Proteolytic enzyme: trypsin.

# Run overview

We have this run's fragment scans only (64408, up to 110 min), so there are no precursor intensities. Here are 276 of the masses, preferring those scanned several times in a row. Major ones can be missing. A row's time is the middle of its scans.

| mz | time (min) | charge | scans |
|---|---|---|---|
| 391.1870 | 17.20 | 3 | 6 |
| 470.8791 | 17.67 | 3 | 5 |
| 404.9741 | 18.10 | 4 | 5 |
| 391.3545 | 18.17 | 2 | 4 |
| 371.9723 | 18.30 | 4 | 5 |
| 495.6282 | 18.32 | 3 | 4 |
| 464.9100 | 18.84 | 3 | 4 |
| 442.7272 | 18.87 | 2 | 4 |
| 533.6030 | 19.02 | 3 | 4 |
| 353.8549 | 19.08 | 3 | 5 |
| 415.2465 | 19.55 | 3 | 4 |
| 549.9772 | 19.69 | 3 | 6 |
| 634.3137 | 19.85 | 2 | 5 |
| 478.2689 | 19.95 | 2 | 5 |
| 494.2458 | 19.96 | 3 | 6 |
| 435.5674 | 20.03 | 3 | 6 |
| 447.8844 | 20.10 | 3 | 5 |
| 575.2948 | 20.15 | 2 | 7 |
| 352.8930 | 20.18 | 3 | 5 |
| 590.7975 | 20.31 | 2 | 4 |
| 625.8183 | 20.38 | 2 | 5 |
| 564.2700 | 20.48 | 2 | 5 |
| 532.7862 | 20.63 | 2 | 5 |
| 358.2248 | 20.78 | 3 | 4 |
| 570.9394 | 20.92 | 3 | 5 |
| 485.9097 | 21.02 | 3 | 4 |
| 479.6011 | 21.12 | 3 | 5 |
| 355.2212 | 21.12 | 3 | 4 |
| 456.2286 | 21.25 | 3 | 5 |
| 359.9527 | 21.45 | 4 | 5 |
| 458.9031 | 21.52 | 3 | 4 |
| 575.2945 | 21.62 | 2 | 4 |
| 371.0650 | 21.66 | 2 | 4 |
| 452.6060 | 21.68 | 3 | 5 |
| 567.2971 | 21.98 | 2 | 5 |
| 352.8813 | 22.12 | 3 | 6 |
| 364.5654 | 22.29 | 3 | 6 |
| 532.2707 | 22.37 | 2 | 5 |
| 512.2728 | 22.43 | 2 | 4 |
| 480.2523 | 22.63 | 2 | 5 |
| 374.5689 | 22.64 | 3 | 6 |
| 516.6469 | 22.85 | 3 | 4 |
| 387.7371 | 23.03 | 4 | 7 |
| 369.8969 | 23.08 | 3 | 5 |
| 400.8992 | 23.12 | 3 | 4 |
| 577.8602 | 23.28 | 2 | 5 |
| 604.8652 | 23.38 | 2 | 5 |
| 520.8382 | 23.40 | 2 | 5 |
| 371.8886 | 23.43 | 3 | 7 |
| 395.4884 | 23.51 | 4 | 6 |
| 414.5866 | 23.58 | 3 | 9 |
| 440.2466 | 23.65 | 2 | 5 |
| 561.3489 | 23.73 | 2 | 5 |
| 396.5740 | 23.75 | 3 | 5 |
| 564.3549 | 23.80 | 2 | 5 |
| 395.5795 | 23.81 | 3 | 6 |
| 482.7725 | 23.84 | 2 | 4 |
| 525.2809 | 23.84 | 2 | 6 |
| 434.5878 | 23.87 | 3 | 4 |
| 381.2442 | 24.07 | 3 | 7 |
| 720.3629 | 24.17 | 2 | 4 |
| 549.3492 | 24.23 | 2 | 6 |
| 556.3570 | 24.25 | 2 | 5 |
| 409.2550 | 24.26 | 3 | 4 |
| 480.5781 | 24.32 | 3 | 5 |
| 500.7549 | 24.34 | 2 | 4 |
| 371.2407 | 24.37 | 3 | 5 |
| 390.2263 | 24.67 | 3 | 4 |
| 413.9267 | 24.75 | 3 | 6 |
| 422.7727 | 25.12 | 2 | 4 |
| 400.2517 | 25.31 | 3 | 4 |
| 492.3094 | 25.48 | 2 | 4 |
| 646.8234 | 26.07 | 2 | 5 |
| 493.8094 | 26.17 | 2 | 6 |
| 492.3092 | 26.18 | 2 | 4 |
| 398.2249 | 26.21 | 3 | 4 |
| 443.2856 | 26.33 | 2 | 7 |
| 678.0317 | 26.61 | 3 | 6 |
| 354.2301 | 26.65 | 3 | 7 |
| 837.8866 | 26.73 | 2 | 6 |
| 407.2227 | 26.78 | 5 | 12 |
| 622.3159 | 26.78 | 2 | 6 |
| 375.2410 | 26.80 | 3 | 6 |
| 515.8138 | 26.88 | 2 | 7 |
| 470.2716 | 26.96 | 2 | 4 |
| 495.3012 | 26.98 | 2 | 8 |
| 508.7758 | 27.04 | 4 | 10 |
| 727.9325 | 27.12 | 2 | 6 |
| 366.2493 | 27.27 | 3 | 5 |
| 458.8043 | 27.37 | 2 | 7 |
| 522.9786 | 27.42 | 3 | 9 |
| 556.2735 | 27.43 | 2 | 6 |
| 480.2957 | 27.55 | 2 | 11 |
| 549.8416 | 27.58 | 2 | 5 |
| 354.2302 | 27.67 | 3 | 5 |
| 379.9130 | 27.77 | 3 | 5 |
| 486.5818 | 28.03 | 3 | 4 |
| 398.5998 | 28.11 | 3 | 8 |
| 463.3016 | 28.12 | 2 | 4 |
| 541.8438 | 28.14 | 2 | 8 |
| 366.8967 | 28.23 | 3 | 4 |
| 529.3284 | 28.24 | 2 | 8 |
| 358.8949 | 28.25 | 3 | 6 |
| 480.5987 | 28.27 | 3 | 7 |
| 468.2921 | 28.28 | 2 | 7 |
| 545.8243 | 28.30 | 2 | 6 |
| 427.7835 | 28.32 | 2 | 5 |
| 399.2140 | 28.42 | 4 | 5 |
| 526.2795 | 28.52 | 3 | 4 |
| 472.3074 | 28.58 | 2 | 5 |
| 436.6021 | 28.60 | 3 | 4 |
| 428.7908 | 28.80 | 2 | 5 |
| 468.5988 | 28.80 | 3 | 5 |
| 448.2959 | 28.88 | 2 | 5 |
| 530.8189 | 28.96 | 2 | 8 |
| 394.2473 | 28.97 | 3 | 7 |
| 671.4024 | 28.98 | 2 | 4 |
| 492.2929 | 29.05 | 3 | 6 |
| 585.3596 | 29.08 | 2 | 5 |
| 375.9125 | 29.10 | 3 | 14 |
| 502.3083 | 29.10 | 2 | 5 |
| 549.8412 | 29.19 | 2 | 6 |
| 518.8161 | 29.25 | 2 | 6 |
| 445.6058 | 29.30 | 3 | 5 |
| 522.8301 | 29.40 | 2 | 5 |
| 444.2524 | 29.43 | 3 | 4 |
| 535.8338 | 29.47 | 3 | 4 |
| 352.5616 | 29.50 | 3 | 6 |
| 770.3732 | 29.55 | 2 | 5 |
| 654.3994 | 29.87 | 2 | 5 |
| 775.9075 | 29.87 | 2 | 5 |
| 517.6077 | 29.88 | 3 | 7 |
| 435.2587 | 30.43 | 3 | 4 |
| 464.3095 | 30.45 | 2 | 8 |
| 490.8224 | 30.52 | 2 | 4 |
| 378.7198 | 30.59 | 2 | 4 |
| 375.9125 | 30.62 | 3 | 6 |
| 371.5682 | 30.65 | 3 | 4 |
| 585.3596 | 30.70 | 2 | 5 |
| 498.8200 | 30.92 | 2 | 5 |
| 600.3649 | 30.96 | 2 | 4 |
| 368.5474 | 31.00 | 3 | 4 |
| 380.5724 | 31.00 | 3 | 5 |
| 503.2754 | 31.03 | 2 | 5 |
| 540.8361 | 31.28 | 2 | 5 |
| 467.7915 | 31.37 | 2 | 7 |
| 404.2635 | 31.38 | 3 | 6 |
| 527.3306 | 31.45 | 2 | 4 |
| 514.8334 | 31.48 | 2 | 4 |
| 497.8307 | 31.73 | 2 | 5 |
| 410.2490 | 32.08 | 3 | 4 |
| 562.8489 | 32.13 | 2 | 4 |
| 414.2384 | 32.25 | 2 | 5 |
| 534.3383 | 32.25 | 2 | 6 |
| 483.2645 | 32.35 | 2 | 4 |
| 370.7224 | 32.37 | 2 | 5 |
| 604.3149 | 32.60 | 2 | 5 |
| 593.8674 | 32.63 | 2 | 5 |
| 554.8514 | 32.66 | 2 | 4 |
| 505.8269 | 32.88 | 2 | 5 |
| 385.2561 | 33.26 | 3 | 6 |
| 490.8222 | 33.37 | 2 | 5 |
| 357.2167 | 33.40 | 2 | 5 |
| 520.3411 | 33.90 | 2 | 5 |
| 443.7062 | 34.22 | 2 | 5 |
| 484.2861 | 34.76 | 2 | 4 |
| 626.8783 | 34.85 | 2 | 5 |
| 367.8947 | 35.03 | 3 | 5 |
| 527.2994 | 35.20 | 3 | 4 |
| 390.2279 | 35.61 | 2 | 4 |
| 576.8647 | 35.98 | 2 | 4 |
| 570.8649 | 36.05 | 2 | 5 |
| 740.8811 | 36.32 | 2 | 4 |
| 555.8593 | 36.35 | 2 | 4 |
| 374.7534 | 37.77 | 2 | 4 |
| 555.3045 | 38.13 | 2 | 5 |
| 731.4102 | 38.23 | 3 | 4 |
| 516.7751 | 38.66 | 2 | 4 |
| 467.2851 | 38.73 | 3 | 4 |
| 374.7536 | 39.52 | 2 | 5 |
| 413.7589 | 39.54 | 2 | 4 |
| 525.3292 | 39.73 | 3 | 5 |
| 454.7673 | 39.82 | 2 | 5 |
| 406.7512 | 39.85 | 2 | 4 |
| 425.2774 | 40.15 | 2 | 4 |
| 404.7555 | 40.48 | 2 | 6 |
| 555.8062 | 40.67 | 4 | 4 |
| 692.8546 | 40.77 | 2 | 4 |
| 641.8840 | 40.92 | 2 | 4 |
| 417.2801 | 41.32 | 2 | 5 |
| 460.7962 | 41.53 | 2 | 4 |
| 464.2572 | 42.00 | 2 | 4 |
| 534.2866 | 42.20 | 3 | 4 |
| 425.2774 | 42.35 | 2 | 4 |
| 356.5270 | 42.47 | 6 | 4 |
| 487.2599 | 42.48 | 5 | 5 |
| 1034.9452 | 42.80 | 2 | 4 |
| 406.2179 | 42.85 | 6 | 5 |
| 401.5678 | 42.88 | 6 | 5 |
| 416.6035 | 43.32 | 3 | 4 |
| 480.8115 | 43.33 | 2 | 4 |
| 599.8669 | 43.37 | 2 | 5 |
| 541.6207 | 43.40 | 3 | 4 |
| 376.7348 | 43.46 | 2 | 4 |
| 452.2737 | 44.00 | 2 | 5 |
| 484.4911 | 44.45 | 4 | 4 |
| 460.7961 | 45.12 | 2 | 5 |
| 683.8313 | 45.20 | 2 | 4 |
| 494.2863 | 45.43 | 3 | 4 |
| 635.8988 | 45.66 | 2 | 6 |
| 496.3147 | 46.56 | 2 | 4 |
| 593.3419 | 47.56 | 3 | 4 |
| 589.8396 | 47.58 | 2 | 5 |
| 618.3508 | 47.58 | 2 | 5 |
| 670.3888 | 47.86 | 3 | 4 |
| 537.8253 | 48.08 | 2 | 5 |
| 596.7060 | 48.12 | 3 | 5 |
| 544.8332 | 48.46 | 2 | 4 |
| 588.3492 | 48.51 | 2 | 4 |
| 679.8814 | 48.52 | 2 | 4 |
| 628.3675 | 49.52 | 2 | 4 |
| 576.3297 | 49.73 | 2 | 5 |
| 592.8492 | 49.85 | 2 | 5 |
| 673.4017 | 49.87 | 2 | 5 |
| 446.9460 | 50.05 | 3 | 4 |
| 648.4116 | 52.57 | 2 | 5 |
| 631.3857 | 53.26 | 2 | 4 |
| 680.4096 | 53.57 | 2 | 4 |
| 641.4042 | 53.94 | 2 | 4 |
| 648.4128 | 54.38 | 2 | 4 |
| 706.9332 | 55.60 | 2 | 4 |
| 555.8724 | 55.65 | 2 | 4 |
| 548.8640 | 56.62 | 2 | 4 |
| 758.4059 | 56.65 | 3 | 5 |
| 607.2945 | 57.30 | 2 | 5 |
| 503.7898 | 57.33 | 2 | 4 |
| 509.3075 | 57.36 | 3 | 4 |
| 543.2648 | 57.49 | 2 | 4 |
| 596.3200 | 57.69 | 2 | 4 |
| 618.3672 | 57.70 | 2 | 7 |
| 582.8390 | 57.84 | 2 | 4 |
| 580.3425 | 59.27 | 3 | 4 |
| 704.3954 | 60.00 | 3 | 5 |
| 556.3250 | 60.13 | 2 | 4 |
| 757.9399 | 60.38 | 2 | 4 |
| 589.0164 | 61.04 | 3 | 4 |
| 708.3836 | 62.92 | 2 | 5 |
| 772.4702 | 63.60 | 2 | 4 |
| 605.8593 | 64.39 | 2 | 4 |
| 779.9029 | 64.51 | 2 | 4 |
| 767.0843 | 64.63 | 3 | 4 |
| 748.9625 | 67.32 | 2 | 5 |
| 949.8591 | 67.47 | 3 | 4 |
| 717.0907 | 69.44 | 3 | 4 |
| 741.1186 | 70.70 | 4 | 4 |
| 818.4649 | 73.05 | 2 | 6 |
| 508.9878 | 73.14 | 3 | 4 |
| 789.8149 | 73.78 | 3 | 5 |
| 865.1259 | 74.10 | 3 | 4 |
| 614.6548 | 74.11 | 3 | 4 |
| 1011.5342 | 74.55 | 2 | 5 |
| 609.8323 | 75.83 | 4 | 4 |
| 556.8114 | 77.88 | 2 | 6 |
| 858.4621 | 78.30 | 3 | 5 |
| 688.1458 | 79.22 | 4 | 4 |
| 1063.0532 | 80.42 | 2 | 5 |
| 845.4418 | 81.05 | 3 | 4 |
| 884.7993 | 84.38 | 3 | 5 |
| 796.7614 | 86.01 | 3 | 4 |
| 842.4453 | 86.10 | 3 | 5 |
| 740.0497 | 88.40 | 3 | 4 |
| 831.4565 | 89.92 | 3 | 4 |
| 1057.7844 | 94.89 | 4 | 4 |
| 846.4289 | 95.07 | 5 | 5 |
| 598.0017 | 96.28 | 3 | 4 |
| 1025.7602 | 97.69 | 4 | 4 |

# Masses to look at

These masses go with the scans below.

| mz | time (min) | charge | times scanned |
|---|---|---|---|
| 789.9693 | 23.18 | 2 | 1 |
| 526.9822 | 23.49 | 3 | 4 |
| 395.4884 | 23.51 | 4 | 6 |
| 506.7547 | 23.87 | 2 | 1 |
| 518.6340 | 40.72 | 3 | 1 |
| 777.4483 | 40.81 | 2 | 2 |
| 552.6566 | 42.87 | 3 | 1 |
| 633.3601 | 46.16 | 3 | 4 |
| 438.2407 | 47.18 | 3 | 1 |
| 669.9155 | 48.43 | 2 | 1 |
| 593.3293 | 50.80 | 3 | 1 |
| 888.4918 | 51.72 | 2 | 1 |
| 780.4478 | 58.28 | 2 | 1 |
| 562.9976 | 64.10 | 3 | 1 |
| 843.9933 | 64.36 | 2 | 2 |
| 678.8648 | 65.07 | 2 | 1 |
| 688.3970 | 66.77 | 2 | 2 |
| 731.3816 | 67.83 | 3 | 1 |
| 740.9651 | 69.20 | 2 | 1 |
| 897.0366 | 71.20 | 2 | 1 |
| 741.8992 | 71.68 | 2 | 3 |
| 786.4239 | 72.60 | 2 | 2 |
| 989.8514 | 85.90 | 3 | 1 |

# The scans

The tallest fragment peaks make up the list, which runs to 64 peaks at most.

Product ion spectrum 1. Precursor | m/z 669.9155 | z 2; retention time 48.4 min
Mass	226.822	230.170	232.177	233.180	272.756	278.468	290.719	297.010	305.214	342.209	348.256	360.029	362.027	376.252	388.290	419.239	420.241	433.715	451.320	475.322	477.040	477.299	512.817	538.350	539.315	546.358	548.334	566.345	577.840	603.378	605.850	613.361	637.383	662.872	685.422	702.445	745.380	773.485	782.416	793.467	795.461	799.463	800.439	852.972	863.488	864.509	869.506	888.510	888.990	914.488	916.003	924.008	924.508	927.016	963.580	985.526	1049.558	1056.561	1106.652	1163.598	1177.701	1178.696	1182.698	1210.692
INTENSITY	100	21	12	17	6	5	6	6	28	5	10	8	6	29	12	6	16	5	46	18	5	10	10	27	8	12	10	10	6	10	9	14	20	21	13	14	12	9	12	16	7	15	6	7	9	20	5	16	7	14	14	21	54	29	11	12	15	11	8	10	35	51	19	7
Interpreted peaks:
ion	m/z
y1	451.320
y2	566.345
y3	637.383
y5	793.467
y6	864.509
y7	963.580
b1	376.252
b2	475.322
b3	546.358
b4	603.378
b5	702.445
b6	773.485
b7	888.510
y2-H2O	548.334
a1	348.256
tag ion	305.214
Candidate sequences:
#1 (tmtpro)-AVAGVAN(deam)K(tmtpro)	0.99

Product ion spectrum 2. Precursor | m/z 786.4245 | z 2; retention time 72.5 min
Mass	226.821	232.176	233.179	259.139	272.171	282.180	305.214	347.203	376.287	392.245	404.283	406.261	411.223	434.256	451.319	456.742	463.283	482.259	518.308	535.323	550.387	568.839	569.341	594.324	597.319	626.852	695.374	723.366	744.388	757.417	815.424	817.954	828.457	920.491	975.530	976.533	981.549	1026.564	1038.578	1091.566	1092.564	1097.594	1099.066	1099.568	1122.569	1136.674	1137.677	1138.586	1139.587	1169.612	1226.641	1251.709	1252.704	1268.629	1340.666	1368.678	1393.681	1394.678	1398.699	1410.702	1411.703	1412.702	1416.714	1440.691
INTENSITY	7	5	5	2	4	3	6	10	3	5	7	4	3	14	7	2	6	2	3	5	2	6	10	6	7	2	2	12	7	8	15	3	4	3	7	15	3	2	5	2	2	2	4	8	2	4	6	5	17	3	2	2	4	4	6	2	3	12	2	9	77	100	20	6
Interpreted peaks:
ion	m/z
y3	347.203
y7	757.417
y8	828.457
y9	975.530
y10	1138.586
b1	434.256
b2	597.319
b3	744.388
b4	815.424
y2-NH3	259.139
a1	406.261
tag ion	305.214
Candidate sequences:
#1 (tmtpro)-EYFAPLAEATR	0.99

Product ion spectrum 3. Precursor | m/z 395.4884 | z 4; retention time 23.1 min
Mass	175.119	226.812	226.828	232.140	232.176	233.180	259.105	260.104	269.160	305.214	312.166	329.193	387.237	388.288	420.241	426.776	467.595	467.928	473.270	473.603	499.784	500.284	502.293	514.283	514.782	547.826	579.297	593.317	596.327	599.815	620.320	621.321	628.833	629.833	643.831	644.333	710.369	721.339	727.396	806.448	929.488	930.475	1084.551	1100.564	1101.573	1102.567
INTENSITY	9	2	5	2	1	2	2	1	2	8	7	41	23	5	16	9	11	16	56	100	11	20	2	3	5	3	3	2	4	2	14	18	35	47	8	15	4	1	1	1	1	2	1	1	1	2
Interpreted peaks:
ion	m/z
y1	175.119
y2	232.140
y3	329.193
y6	727.396
y7+++	387.237
b1	420.241
b2++	426.776
b4++	547.826
y3-NH3	312.166
y5-NH3	596.327
y6-NH3	710.369
tag ion	305.214
Candidate sequences:
#1 (tmtpro)-DK(tmtpro)NQRPGR	0.99

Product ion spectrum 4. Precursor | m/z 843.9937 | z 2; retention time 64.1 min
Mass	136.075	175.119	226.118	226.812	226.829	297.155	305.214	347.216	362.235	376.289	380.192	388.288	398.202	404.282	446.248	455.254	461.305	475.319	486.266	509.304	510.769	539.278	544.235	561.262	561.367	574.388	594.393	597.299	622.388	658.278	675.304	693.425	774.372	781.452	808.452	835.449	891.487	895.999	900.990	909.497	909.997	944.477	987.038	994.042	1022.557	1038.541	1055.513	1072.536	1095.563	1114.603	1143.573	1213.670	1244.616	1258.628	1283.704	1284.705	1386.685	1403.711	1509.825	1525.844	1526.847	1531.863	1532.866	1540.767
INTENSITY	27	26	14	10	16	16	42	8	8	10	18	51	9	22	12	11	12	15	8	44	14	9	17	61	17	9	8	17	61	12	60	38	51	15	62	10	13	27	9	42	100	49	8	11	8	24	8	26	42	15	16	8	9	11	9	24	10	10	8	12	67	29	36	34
Interpreted peaks:
ion	m/z
y1	175.119
y12	1283.704
b1	404.282
b2	475.319
b3	574.388
a1	376.289
tag ion	305.214
Candidate sequences:
#1 (tmtpro)-VAVGVNNQLELAR	0.90

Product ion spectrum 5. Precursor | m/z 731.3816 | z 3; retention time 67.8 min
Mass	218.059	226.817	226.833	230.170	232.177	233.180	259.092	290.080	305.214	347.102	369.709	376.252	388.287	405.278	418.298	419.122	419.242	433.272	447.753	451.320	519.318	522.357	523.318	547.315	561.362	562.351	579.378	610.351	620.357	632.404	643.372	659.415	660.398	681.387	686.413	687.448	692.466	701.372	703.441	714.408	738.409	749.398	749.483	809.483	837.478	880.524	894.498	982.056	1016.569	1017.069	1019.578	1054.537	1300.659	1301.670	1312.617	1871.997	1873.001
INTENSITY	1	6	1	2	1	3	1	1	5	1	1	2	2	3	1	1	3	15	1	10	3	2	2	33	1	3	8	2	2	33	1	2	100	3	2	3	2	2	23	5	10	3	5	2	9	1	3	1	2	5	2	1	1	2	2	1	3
Interpreted peaks:
ion	m/z
y1	451.320
y2	579.378
y3	692.466
y4	749.483
y5	880.524
b1	376.252
b2	523.318
b3	610.351
b4	681.387
b5	738.409
b6	837.478
b7	894.498
b8	1054.537
b10	1312.617
y2-NH3	562.351
a6	809.483
tag ion	305.214
Candidate sequences:
#1 (tmtpro)-AFSAGVGC(cam)EEMGIQK(tmtpro)	0.99

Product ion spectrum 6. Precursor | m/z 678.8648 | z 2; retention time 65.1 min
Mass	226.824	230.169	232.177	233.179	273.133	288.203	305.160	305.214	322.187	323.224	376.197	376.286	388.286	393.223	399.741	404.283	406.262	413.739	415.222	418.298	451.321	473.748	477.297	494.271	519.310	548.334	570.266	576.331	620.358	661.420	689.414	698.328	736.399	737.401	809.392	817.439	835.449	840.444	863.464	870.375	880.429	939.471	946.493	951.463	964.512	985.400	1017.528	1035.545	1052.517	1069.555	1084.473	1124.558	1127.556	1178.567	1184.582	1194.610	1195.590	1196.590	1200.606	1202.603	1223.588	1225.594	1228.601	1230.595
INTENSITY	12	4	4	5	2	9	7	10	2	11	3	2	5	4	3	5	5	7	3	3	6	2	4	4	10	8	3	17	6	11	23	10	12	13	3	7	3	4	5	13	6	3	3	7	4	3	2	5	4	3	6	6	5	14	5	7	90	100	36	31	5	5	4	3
Interpreted peaks:
ion	m/z
y2	322.187
y3	393.223
y4	494.271
y6	809.392
y7	880.429
y8	951.463
b1	406.262
b2	477.297
b3	548.334
b5	863.464
b6	964.512
b7	1035.545
y2-NH3	305.160
y3-NH3	376.197
b6-H2O	946.493
b7-H2O	1017.528
tag ion	305.214
Candidate sequences:
#1 (tmtpro)-TAAEWTAFR	0.90

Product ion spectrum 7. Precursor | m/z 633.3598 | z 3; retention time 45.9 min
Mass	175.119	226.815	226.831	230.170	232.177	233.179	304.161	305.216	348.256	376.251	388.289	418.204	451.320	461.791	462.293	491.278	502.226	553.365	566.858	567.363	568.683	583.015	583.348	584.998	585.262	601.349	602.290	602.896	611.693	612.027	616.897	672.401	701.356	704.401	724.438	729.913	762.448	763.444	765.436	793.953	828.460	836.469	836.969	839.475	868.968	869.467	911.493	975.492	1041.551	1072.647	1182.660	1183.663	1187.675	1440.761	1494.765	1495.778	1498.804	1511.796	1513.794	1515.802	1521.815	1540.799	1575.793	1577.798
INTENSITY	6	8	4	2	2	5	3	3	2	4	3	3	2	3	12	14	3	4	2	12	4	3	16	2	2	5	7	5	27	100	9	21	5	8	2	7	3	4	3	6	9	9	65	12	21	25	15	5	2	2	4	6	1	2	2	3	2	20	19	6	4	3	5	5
Interpreted peaks:
ion	m/z
y1	175.119
y2	304.161
y9	975.492
y10++	704.401
b1	376.251
b2	491.278
b3++	462.293
b5++	567.363
b6++	616.897
b9++	724.438
y6-CH4SO	602.290
y7-CH4SO	701.356
y9-CH4SO	911.493
y10-CH4SO++	672.401
a1	348.256
precursor-CH4SO+++	612.027
tag ion	305.216
Candidate sequences:
#1 (tmtpro)-ADK(tmtpro)PLVGTGM(ox)ER	0.90

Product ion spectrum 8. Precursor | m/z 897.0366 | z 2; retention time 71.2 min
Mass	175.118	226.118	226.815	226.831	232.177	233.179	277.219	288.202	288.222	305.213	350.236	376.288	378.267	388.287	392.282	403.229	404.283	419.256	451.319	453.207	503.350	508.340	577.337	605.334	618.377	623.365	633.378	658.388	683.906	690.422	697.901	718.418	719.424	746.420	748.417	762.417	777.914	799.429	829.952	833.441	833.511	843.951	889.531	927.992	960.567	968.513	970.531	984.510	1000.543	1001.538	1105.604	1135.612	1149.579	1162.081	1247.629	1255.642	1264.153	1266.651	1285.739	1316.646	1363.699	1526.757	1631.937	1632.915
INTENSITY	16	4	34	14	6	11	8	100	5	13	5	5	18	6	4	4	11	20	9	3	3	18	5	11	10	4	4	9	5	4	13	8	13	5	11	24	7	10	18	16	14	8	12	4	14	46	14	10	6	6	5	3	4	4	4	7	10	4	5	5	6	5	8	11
Interpreted peaks:
ion	m/z
y1	451.319
y2	508.340
y3	623.365
y5	833.511
b1	404.283
b2	503.350
b3	618.377
b4	719.424
b6	889.531
b7	960.567
b10	1285.739
a1	376.288
tag ion	305.213
Candidate sequences:
#1 (tmtpro)-VVN(deam)TLGAPIDGK(tmtpro)	0.99

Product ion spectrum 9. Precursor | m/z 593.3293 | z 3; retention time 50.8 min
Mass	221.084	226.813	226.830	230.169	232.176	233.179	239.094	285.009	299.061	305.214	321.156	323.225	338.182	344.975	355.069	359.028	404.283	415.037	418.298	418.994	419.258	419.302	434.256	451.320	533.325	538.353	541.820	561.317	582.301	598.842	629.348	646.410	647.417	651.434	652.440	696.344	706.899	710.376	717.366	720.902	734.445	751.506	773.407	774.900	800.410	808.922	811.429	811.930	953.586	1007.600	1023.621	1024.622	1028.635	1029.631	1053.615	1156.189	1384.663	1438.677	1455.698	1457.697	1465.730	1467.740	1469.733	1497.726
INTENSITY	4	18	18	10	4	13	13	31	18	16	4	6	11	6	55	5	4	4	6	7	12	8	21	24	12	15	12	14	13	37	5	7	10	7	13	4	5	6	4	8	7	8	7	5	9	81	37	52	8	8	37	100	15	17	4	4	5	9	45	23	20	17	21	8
Interpreted peaks:
ion	m/z
y2	338.182
y4	582.301
y5	696.344
y7++	629.348
b4++	541.820
b5++	598.842
b7++	720.902
y2-NH3	321.156
tag ion	305.214
Candidate sequences:
#1 (tmtpro)-SEEK(tmtpro)NPFYR	0.90

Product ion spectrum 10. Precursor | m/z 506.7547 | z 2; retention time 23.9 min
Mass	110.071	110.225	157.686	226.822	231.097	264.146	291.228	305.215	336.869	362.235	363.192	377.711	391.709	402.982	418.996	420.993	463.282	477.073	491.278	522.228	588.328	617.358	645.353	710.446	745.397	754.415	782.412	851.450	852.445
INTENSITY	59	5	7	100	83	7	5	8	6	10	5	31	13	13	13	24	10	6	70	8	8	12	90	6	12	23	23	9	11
Interpreted peaks:
ion	m/z
y2	231.097
y5	522.228
b1	362.235
b2	491.278
b3	588.328
b4	645.353
b5	782.412
b5++	391.709
a2	463.282
a4	617.358
a5	754.415
imm. H	110.071
tag ion	305.215
Candidate sequences:
#1 (tmtpro)-GEPGHPD	0.95

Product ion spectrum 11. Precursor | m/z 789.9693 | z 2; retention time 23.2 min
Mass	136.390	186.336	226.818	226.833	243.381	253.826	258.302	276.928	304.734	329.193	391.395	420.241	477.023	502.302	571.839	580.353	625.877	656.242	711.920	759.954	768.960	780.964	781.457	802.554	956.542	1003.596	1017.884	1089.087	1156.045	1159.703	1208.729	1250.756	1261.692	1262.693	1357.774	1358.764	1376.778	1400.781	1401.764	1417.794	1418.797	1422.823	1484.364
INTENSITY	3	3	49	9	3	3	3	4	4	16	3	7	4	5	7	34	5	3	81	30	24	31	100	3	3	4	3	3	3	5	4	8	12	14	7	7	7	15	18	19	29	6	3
Interpreted peaks:
ion	m/z
y3	329.193
y7	1159.703
y7++	580.353
b1	420.241
b5	1250.756
b5++	625.877
y7-NH3++	571.839
precursor-H2O++	780.964
precursor-NH3++	781.457
Candidate sequences:
#1 (tmtpro)-DK(tmtpro)NQRPGR	0.50

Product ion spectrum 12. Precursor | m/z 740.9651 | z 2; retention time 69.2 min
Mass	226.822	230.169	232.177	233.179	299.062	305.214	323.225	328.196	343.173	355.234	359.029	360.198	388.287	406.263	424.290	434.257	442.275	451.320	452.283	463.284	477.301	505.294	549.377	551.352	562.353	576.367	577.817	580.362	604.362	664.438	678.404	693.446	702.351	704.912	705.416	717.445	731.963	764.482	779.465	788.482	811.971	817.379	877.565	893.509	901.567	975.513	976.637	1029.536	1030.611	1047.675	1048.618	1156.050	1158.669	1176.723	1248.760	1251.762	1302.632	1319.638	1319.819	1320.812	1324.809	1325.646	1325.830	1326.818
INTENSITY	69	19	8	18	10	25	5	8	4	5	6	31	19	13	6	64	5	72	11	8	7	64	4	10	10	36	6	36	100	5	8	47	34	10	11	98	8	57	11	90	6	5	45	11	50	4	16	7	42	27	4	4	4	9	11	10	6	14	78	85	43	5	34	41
Interpreted peaks:
ion	m/z
y1	451.320
y2	580.362
y3	693.446
y4	764.482
y5	877.565
y6	976.637
y7	1047.675
b1	434.257
b2	505.294
b3	604.362
b4	717.445
b5	788.482
b6	901.567
b7	1030.611
y2-H2O	562.353
a1	406.263
a2	477.301
a3	576.367
precursor-H2O++	731.963
int AVLA	355.234
tag ion	305.214
Candidate sequences:
#1 (tmtpro)-EAVLALEK(tmtpro)	0.99

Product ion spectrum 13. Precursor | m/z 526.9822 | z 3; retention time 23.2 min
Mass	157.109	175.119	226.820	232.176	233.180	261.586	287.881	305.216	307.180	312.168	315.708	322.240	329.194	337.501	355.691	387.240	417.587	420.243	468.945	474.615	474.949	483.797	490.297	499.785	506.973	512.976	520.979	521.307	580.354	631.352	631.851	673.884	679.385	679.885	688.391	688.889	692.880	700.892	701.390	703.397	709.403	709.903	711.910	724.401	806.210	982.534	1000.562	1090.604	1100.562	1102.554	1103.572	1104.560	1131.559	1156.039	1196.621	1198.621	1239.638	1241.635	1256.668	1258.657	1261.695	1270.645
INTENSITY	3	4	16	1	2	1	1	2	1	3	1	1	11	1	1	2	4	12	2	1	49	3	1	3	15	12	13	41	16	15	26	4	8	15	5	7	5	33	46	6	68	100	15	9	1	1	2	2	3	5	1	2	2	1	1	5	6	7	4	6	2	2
The same neutral mass as scan 3, at another charge and at about the same time. Shared peaks include that scan's b1, y1, y3 and y7+++.
Interpreted peaks:
ion	m/z
y1	175.119
y3	329.194
y5++	307.180
y7++	580.354
y7+++	387.240
b1	420.243
b3++	483.797
y1-H2O	157.109
y3-NH3	312.168
y6-NH3++	355.691
precursor-H2O+++	520.979
precursor-NH3+++	521.307
tag ion	305.216
Candidate sequences:
#1 (tmtpro)-DK(tmtpro)NQRPGR	0.90

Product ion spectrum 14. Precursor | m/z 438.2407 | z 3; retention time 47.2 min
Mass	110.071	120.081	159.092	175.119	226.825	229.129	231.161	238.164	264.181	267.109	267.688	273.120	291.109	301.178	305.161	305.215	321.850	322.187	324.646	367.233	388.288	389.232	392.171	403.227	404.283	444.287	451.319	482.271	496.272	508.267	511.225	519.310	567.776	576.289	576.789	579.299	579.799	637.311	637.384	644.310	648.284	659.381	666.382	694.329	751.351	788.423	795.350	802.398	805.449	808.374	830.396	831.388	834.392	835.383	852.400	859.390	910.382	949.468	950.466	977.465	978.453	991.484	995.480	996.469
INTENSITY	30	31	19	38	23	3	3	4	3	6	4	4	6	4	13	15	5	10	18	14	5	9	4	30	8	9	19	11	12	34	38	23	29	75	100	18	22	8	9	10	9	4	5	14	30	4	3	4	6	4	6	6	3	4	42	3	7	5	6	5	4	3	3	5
Interpreted peaks:
ion	m/z
y1	175.119
y2	322.187
y3	508.267
y4	637.311
y5	694.329
y6	751.351
y7	852.400
b1++	231.161
b5	805.449
b5++	403.227
b6++	496.272
y2-NH3	305.161
y7-H2O	834.392
b4-NH3	659.381
b5-NH3	788.423
imm. F	120.081
imm. W	159.092
tag ion	305.215
Candidate sequences:
#1 (tmtpro)-RTGGEWFR	0.99

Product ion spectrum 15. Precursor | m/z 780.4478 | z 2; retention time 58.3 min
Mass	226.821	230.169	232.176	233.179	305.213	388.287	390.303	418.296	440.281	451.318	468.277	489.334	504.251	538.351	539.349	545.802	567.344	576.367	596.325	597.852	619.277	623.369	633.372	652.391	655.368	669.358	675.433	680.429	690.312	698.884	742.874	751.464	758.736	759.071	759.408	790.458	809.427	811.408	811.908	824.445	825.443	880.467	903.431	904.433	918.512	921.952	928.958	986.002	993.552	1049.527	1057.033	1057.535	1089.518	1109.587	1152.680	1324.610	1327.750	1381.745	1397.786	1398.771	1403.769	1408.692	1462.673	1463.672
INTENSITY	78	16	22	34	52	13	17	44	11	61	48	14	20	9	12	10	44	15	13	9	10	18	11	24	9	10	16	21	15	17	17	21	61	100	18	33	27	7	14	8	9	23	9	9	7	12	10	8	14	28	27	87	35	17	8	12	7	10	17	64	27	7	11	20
Interpreted peaks:
ion	m/z
y1	451.318
y3	623.369
y5	809.427
y6	880.467
y7	993.552
b1	468.277
b2	567.344
b3	680.429
b4	751.464
b8	1109.587
a1	440.281
a2	539.349
tag ion	305.213
Candidate sequences:
#1 (tmtpro)-YVLAGEGN(deam)K(tmtpro)	0.98

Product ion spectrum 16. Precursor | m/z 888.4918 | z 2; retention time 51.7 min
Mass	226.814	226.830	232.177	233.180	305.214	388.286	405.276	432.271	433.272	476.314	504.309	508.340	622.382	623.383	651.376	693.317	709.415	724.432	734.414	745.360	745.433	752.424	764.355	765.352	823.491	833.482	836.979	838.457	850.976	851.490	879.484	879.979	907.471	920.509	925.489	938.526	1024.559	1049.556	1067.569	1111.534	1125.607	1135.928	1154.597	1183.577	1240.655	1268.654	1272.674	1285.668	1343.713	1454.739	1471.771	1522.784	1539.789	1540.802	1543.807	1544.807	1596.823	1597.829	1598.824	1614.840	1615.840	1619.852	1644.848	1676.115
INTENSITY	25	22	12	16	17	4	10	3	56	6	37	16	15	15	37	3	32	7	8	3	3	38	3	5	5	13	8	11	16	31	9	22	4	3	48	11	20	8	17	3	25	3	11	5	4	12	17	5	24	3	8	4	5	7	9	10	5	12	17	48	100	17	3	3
Interpreted peaks:
ion	m/z
y2	508.340
y3	622.382
y4	709.415
y5	838.457
y6	925.489
y7	1024.559
y8	1125.607
y9	1272.674
y10	1343.713
b1	433.272
b2	504.309
b3	651.376
b4	752.424
b5	851.490
b6	938.526
b7	1067.569
b8	1154.597
b9	1268.654
b10++	850.976
y6-H2O	907.471
b4-H2O	734.414
b5-H2O	833.482
b6-H2O	920.509
b7-H2O	1049.556
a1	405.276
a2	476.314
a3	623.383
a4	724.432
a9	1240.655
precursor-H2O++	879.484
precursor-NH3++	879.979
tag ion	305.214
Candidate sequences:
#1 (tmtpro)-QAFTVSESNK(tmtpro)G	0.99

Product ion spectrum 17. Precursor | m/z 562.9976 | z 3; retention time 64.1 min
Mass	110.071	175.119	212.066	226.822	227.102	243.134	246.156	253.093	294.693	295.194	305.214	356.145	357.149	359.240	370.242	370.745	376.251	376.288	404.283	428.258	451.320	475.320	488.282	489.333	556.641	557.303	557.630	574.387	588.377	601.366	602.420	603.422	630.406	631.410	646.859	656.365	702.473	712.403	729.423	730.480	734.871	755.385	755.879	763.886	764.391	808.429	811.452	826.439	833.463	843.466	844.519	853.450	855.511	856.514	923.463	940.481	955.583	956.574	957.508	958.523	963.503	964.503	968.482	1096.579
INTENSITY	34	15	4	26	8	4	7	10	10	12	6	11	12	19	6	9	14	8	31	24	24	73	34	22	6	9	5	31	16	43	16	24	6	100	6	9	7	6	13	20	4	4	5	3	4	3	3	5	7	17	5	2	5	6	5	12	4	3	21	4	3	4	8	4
Same neutral mass as scan 4, in a different charge state and at about the same time. Shared peaks include scan 4's b1, b2, b3 and y1.
Interpreted peaks:
ion	m/z
y1	175.119
y2	246.156
y3	359.240
y4	488.282
y5	601.366
y6	729.423
y7	843.466
y8	957.508
y10++	557.303
b1	404.283
b2	475.320
b3	574.387
b4	631.410
b5	730.480
b6	844.519
y6-NH3	712.403
y7-NH3	826.439
y8-NH3	940.481
y10-NH3	1096.579
a1	376.288
int LE	243.134
int NNQ	357.149
tag ion	305.214
Candidate sequences:
#1 (tmtpro)-VAVGVNNQLELAR	0.99

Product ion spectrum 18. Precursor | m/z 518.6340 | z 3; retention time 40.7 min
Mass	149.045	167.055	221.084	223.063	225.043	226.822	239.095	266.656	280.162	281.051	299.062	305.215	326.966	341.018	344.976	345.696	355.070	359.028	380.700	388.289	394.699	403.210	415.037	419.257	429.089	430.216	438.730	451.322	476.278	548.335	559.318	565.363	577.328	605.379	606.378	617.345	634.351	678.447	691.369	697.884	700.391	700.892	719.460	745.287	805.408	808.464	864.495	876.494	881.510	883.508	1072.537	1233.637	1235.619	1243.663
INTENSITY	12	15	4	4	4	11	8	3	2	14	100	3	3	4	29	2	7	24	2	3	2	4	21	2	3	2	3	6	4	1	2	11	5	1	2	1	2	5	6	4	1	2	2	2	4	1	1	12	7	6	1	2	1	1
Interpreted peaks:
ion	m/z
y1	451.322
y2	565.363
y3	678.447
b1	419.257
b2	476.278
b3	577.328
b4	691.369
b5	805.408
y2-NH3	548.335
b3-H2O	559.318
tag ion	305.215
Candidate sequences:
#1 (tmtpro)-NGTNNALNK(tmtpro)	0.90

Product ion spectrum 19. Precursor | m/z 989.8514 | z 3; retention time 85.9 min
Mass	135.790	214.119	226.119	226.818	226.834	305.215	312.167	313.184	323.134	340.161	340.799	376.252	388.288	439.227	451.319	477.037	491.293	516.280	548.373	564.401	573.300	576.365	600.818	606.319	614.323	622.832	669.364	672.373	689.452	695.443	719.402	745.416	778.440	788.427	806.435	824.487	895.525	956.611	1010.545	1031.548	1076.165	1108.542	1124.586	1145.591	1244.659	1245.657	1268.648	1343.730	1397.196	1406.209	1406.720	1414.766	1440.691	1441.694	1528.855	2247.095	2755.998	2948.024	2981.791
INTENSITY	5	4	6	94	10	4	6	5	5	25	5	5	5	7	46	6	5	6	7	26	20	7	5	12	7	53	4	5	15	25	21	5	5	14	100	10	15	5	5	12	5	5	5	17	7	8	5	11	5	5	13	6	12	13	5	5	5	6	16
Interpreted peaks:
ion	m/z
y1	451.319
y2	564.401
y3	695.443
y4	824.487
y5	895.525
y6	1010.545
y7	1124.586
y9	1268.648
y11	1440.691
b1	491.293
b2	606.319
b3	719.402
b4	806.435
b6	1031.548
b7	1145.591
b8	1244.659
b9	1343.730
b10	1414.766
b4-H2O	788.427
a4	778.440
int NV	214.119
int PQ	226.119
int PQN	340.161
int PQNV	439.227
tag ion	305.215
b8 isotope	1245.657
y11 isotope	1441.694
Candidate sequences:
#1 (tmtpro)-WDLSPQNVVAIGDSGNDAEMLK(tmtpro)	0.99

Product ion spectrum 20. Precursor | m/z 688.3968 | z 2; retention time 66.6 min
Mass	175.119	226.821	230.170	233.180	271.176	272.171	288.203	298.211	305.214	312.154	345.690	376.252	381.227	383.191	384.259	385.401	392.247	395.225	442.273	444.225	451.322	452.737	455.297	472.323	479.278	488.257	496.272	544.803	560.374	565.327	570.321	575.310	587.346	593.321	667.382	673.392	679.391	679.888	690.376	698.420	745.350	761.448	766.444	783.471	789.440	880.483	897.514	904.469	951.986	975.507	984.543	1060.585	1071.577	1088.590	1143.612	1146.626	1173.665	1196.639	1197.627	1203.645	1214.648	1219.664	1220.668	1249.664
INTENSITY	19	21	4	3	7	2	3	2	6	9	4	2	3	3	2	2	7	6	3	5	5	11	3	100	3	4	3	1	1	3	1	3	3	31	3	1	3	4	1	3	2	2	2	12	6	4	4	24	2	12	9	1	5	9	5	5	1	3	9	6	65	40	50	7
Interpreted peaks:
ion	m/z
y1	175.119
y2	288.203
y4	472.323
y5	587.346
y7	783.471
y8	897.514
y9	984.543
b1	392.247
b2	479.278
b3	593.321
b4	690.376
b5	789.440
b6	904.469
b7	975.507
b8	1088.590
y2-NH3	271.176
y3-NH3	384.259
y4-NH3	455.297
y5-NH3	570.321
y7-NH3	766.444
y8-NH3	880.483
b3-H2O	575.310
a3	565.327
a5	761.448
precursor-H2O++	679.391
precursor-NH3++	679.888
int ALI	298.211
int PVD	312.154
int PVDA	383.191
int PVDAL	496.272
tag ion	305.214
Candidate sequences:
#1 (tmtpro)-SSNPVDALIR	0.99

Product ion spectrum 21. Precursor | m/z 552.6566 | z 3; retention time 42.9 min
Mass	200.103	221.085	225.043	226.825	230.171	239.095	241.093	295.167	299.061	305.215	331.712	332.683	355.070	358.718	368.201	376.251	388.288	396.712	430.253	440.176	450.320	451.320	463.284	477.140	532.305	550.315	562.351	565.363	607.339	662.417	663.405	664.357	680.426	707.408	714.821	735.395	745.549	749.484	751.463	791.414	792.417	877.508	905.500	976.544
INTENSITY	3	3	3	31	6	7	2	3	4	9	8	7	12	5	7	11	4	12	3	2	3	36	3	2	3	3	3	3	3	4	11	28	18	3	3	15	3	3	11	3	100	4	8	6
Interpreted peaks:
ion	m/z
y1	451.320
y3	680.426
y4	751.463
b1	376.251
b2	463.284
b3	550.315
b4	607.339
b5	664.357
b6	735.395
b7	792.417
b8	905.500
b9	976.544
y3-H2O	662.417
y3-NH3	663.405
y3-H2O++	331.712
b3-H2O	532.305
a8	877.508
int AQ	200.103
tag ion	305.215
Candidate sequences:
#1 (tmtpro)-ASSGGAGLAQTK(tmtpro)	0.99

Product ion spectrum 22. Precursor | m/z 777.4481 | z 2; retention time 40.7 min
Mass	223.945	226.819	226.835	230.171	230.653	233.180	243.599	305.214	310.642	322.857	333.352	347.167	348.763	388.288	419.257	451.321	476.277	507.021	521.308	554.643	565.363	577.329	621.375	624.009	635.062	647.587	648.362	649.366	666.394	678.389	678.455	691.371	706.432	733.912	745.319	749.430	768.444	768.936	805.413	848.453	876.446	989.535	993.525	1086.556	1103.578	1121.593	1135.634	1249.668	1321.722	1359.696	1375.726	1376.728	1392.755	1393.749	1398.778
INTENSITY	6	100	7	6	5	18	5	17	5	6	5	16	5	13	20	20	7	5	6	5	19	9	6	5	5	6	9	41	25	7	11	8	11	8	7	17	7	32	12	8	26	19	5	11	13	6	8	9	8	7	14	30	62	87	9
Same neutral mass as scan 18, in a different charge state and at about the same time. The peaks in common include scan 18's b1, b2, b3, b4, b5, y1, y2 and y3.
Interpreted peaks:
ion	m/z
y1	451.321
y2	565.363
y3	678.455
y8	1135.634
b1	419.257
b2	476.277
b3	577.329
b4	691.371
b5	805.413
b6	876.446
b7	989.535
b8	1103.578
b8-NH3	1086.556
a6	848.453
precursor-H2O++	768.444
precursor-NH3++	768.936
tag ion	305.214
Candidate sequences:
#1 (tmtpro)-NGTNNALNK(tmtpro)	0.99

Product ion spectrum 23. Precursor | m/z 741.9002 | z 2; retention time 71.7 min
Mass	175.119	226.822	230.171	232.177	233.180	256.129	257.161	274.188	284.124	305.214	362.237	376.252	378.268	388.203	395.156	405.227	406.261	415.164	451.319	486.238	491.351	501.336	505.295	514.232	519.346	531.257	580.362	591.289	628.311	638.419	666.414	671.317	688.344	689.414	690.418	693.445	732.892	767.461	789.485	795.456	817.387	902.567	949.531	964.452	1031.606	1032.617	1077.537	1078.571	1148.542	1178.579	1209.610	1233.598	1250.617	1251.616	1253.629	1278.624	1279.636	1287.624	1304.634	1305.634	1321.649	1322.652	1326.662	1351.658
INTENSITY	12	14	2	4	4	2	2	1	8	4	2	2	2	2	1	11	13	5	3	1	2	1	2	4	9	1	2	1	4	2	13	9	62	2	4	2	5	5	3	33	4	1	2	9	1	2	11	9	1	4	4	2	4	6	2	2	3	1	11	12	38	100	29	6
Interpreted peaks:
ion	m/z
y1	175.119
y2	274.188
y3	405.227
y5	591.289
y6	688.344
y7	817.387
y8	964.452
y9	1077.537
b1	406.261
b2	519.346
b3	666.414
b4	795.456
b6	949.531
b7	1078.571
b8	1209.610
y2-NH3	257.161
y3-NH3	388.203
y6-NH3	671.317
b2-H2O	501.336
a1	378.268
a2	491.351
a3	638.419
a4	767.461
precursor-H2O++	732.892
int EPG	284.124
int PGEM	415.164
int PGEMV	514.232
tag ion	305.214
Candidate sequences:
#1 (tmtpro)-TLFEPGEMVR	0.99

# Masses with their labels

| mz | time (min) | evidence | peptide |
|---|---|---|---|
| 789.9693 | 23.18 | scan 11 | (tmtpro)-DK(tmtpro)NQRPGR (uncertain) |
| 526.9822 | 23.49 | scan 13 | (tmtpro)-DK(tmtpro)NQRPGR |
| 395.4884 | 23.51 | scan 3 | (tmtpro)-DK(tmtpro)NQRPGR |
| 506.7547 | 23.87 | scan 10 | (tmtpro)-GEPGHPD |
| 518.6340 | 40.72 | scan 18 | (tmtpro)-NGTNNALNK(tmtpro) |
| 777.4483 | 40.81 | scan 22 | (tmtpro)-NGTNNALNK(tmtpro) |
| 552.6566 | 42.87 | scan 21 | (tmtpro)-ASSGGAGLAQTK(tmtpro) |
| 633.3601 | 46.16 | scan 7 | (tmtpro)-ADK(tmtpro)PLVGTGM(ox)ER |
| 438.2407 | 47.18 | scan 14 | (tmtpro)-RTGGEWFR |
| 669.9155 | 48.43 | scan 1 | (tmtpro)-AVAGVAN(deam)K(tmtpro) |
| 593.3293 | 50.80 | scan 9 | (tmtpro)-SEEK(tmtpro)NPFYR |
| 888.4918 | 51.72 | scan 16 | (tmtpro)-QAFTVSESNK(tmtpro)G |
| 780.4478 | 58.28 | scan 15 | (tmtpro)-YVLAGEGN(deam)K(tmtpro) |
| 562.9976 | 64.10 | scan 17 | (tmtpro)-VAVGVNNQLELAR |
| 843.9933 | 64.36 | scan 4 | (tmtpro)-VAVGVNNQLELAR |
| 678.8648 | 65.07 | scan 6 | (tmtpro)-TAAEWTAFR |
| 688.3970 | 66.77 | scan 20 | (tmtpro)-SSNPVDALIR |
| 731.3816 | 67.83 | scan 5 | (tmtpro)-AFSAGVGC(cam)EEMGIQK(tmtpro) |
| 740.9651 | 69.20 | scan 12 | (tmtpro)-EAVLALEK(tmtpro) |
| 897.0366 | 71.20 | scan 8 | (tmtpro)-VVN(deam)TLGAPIDGK(tmtpro) |
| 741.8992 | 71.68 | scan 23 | (tmtpro)-TLFEPGEMVR |
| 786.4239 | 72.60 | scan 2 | (tmtpro)-EYFAPLAEATR |
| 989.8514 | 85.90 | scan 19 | (tmtpro)-WDLSPQNVVAIGDSGNDAEMLK(tmtpro) |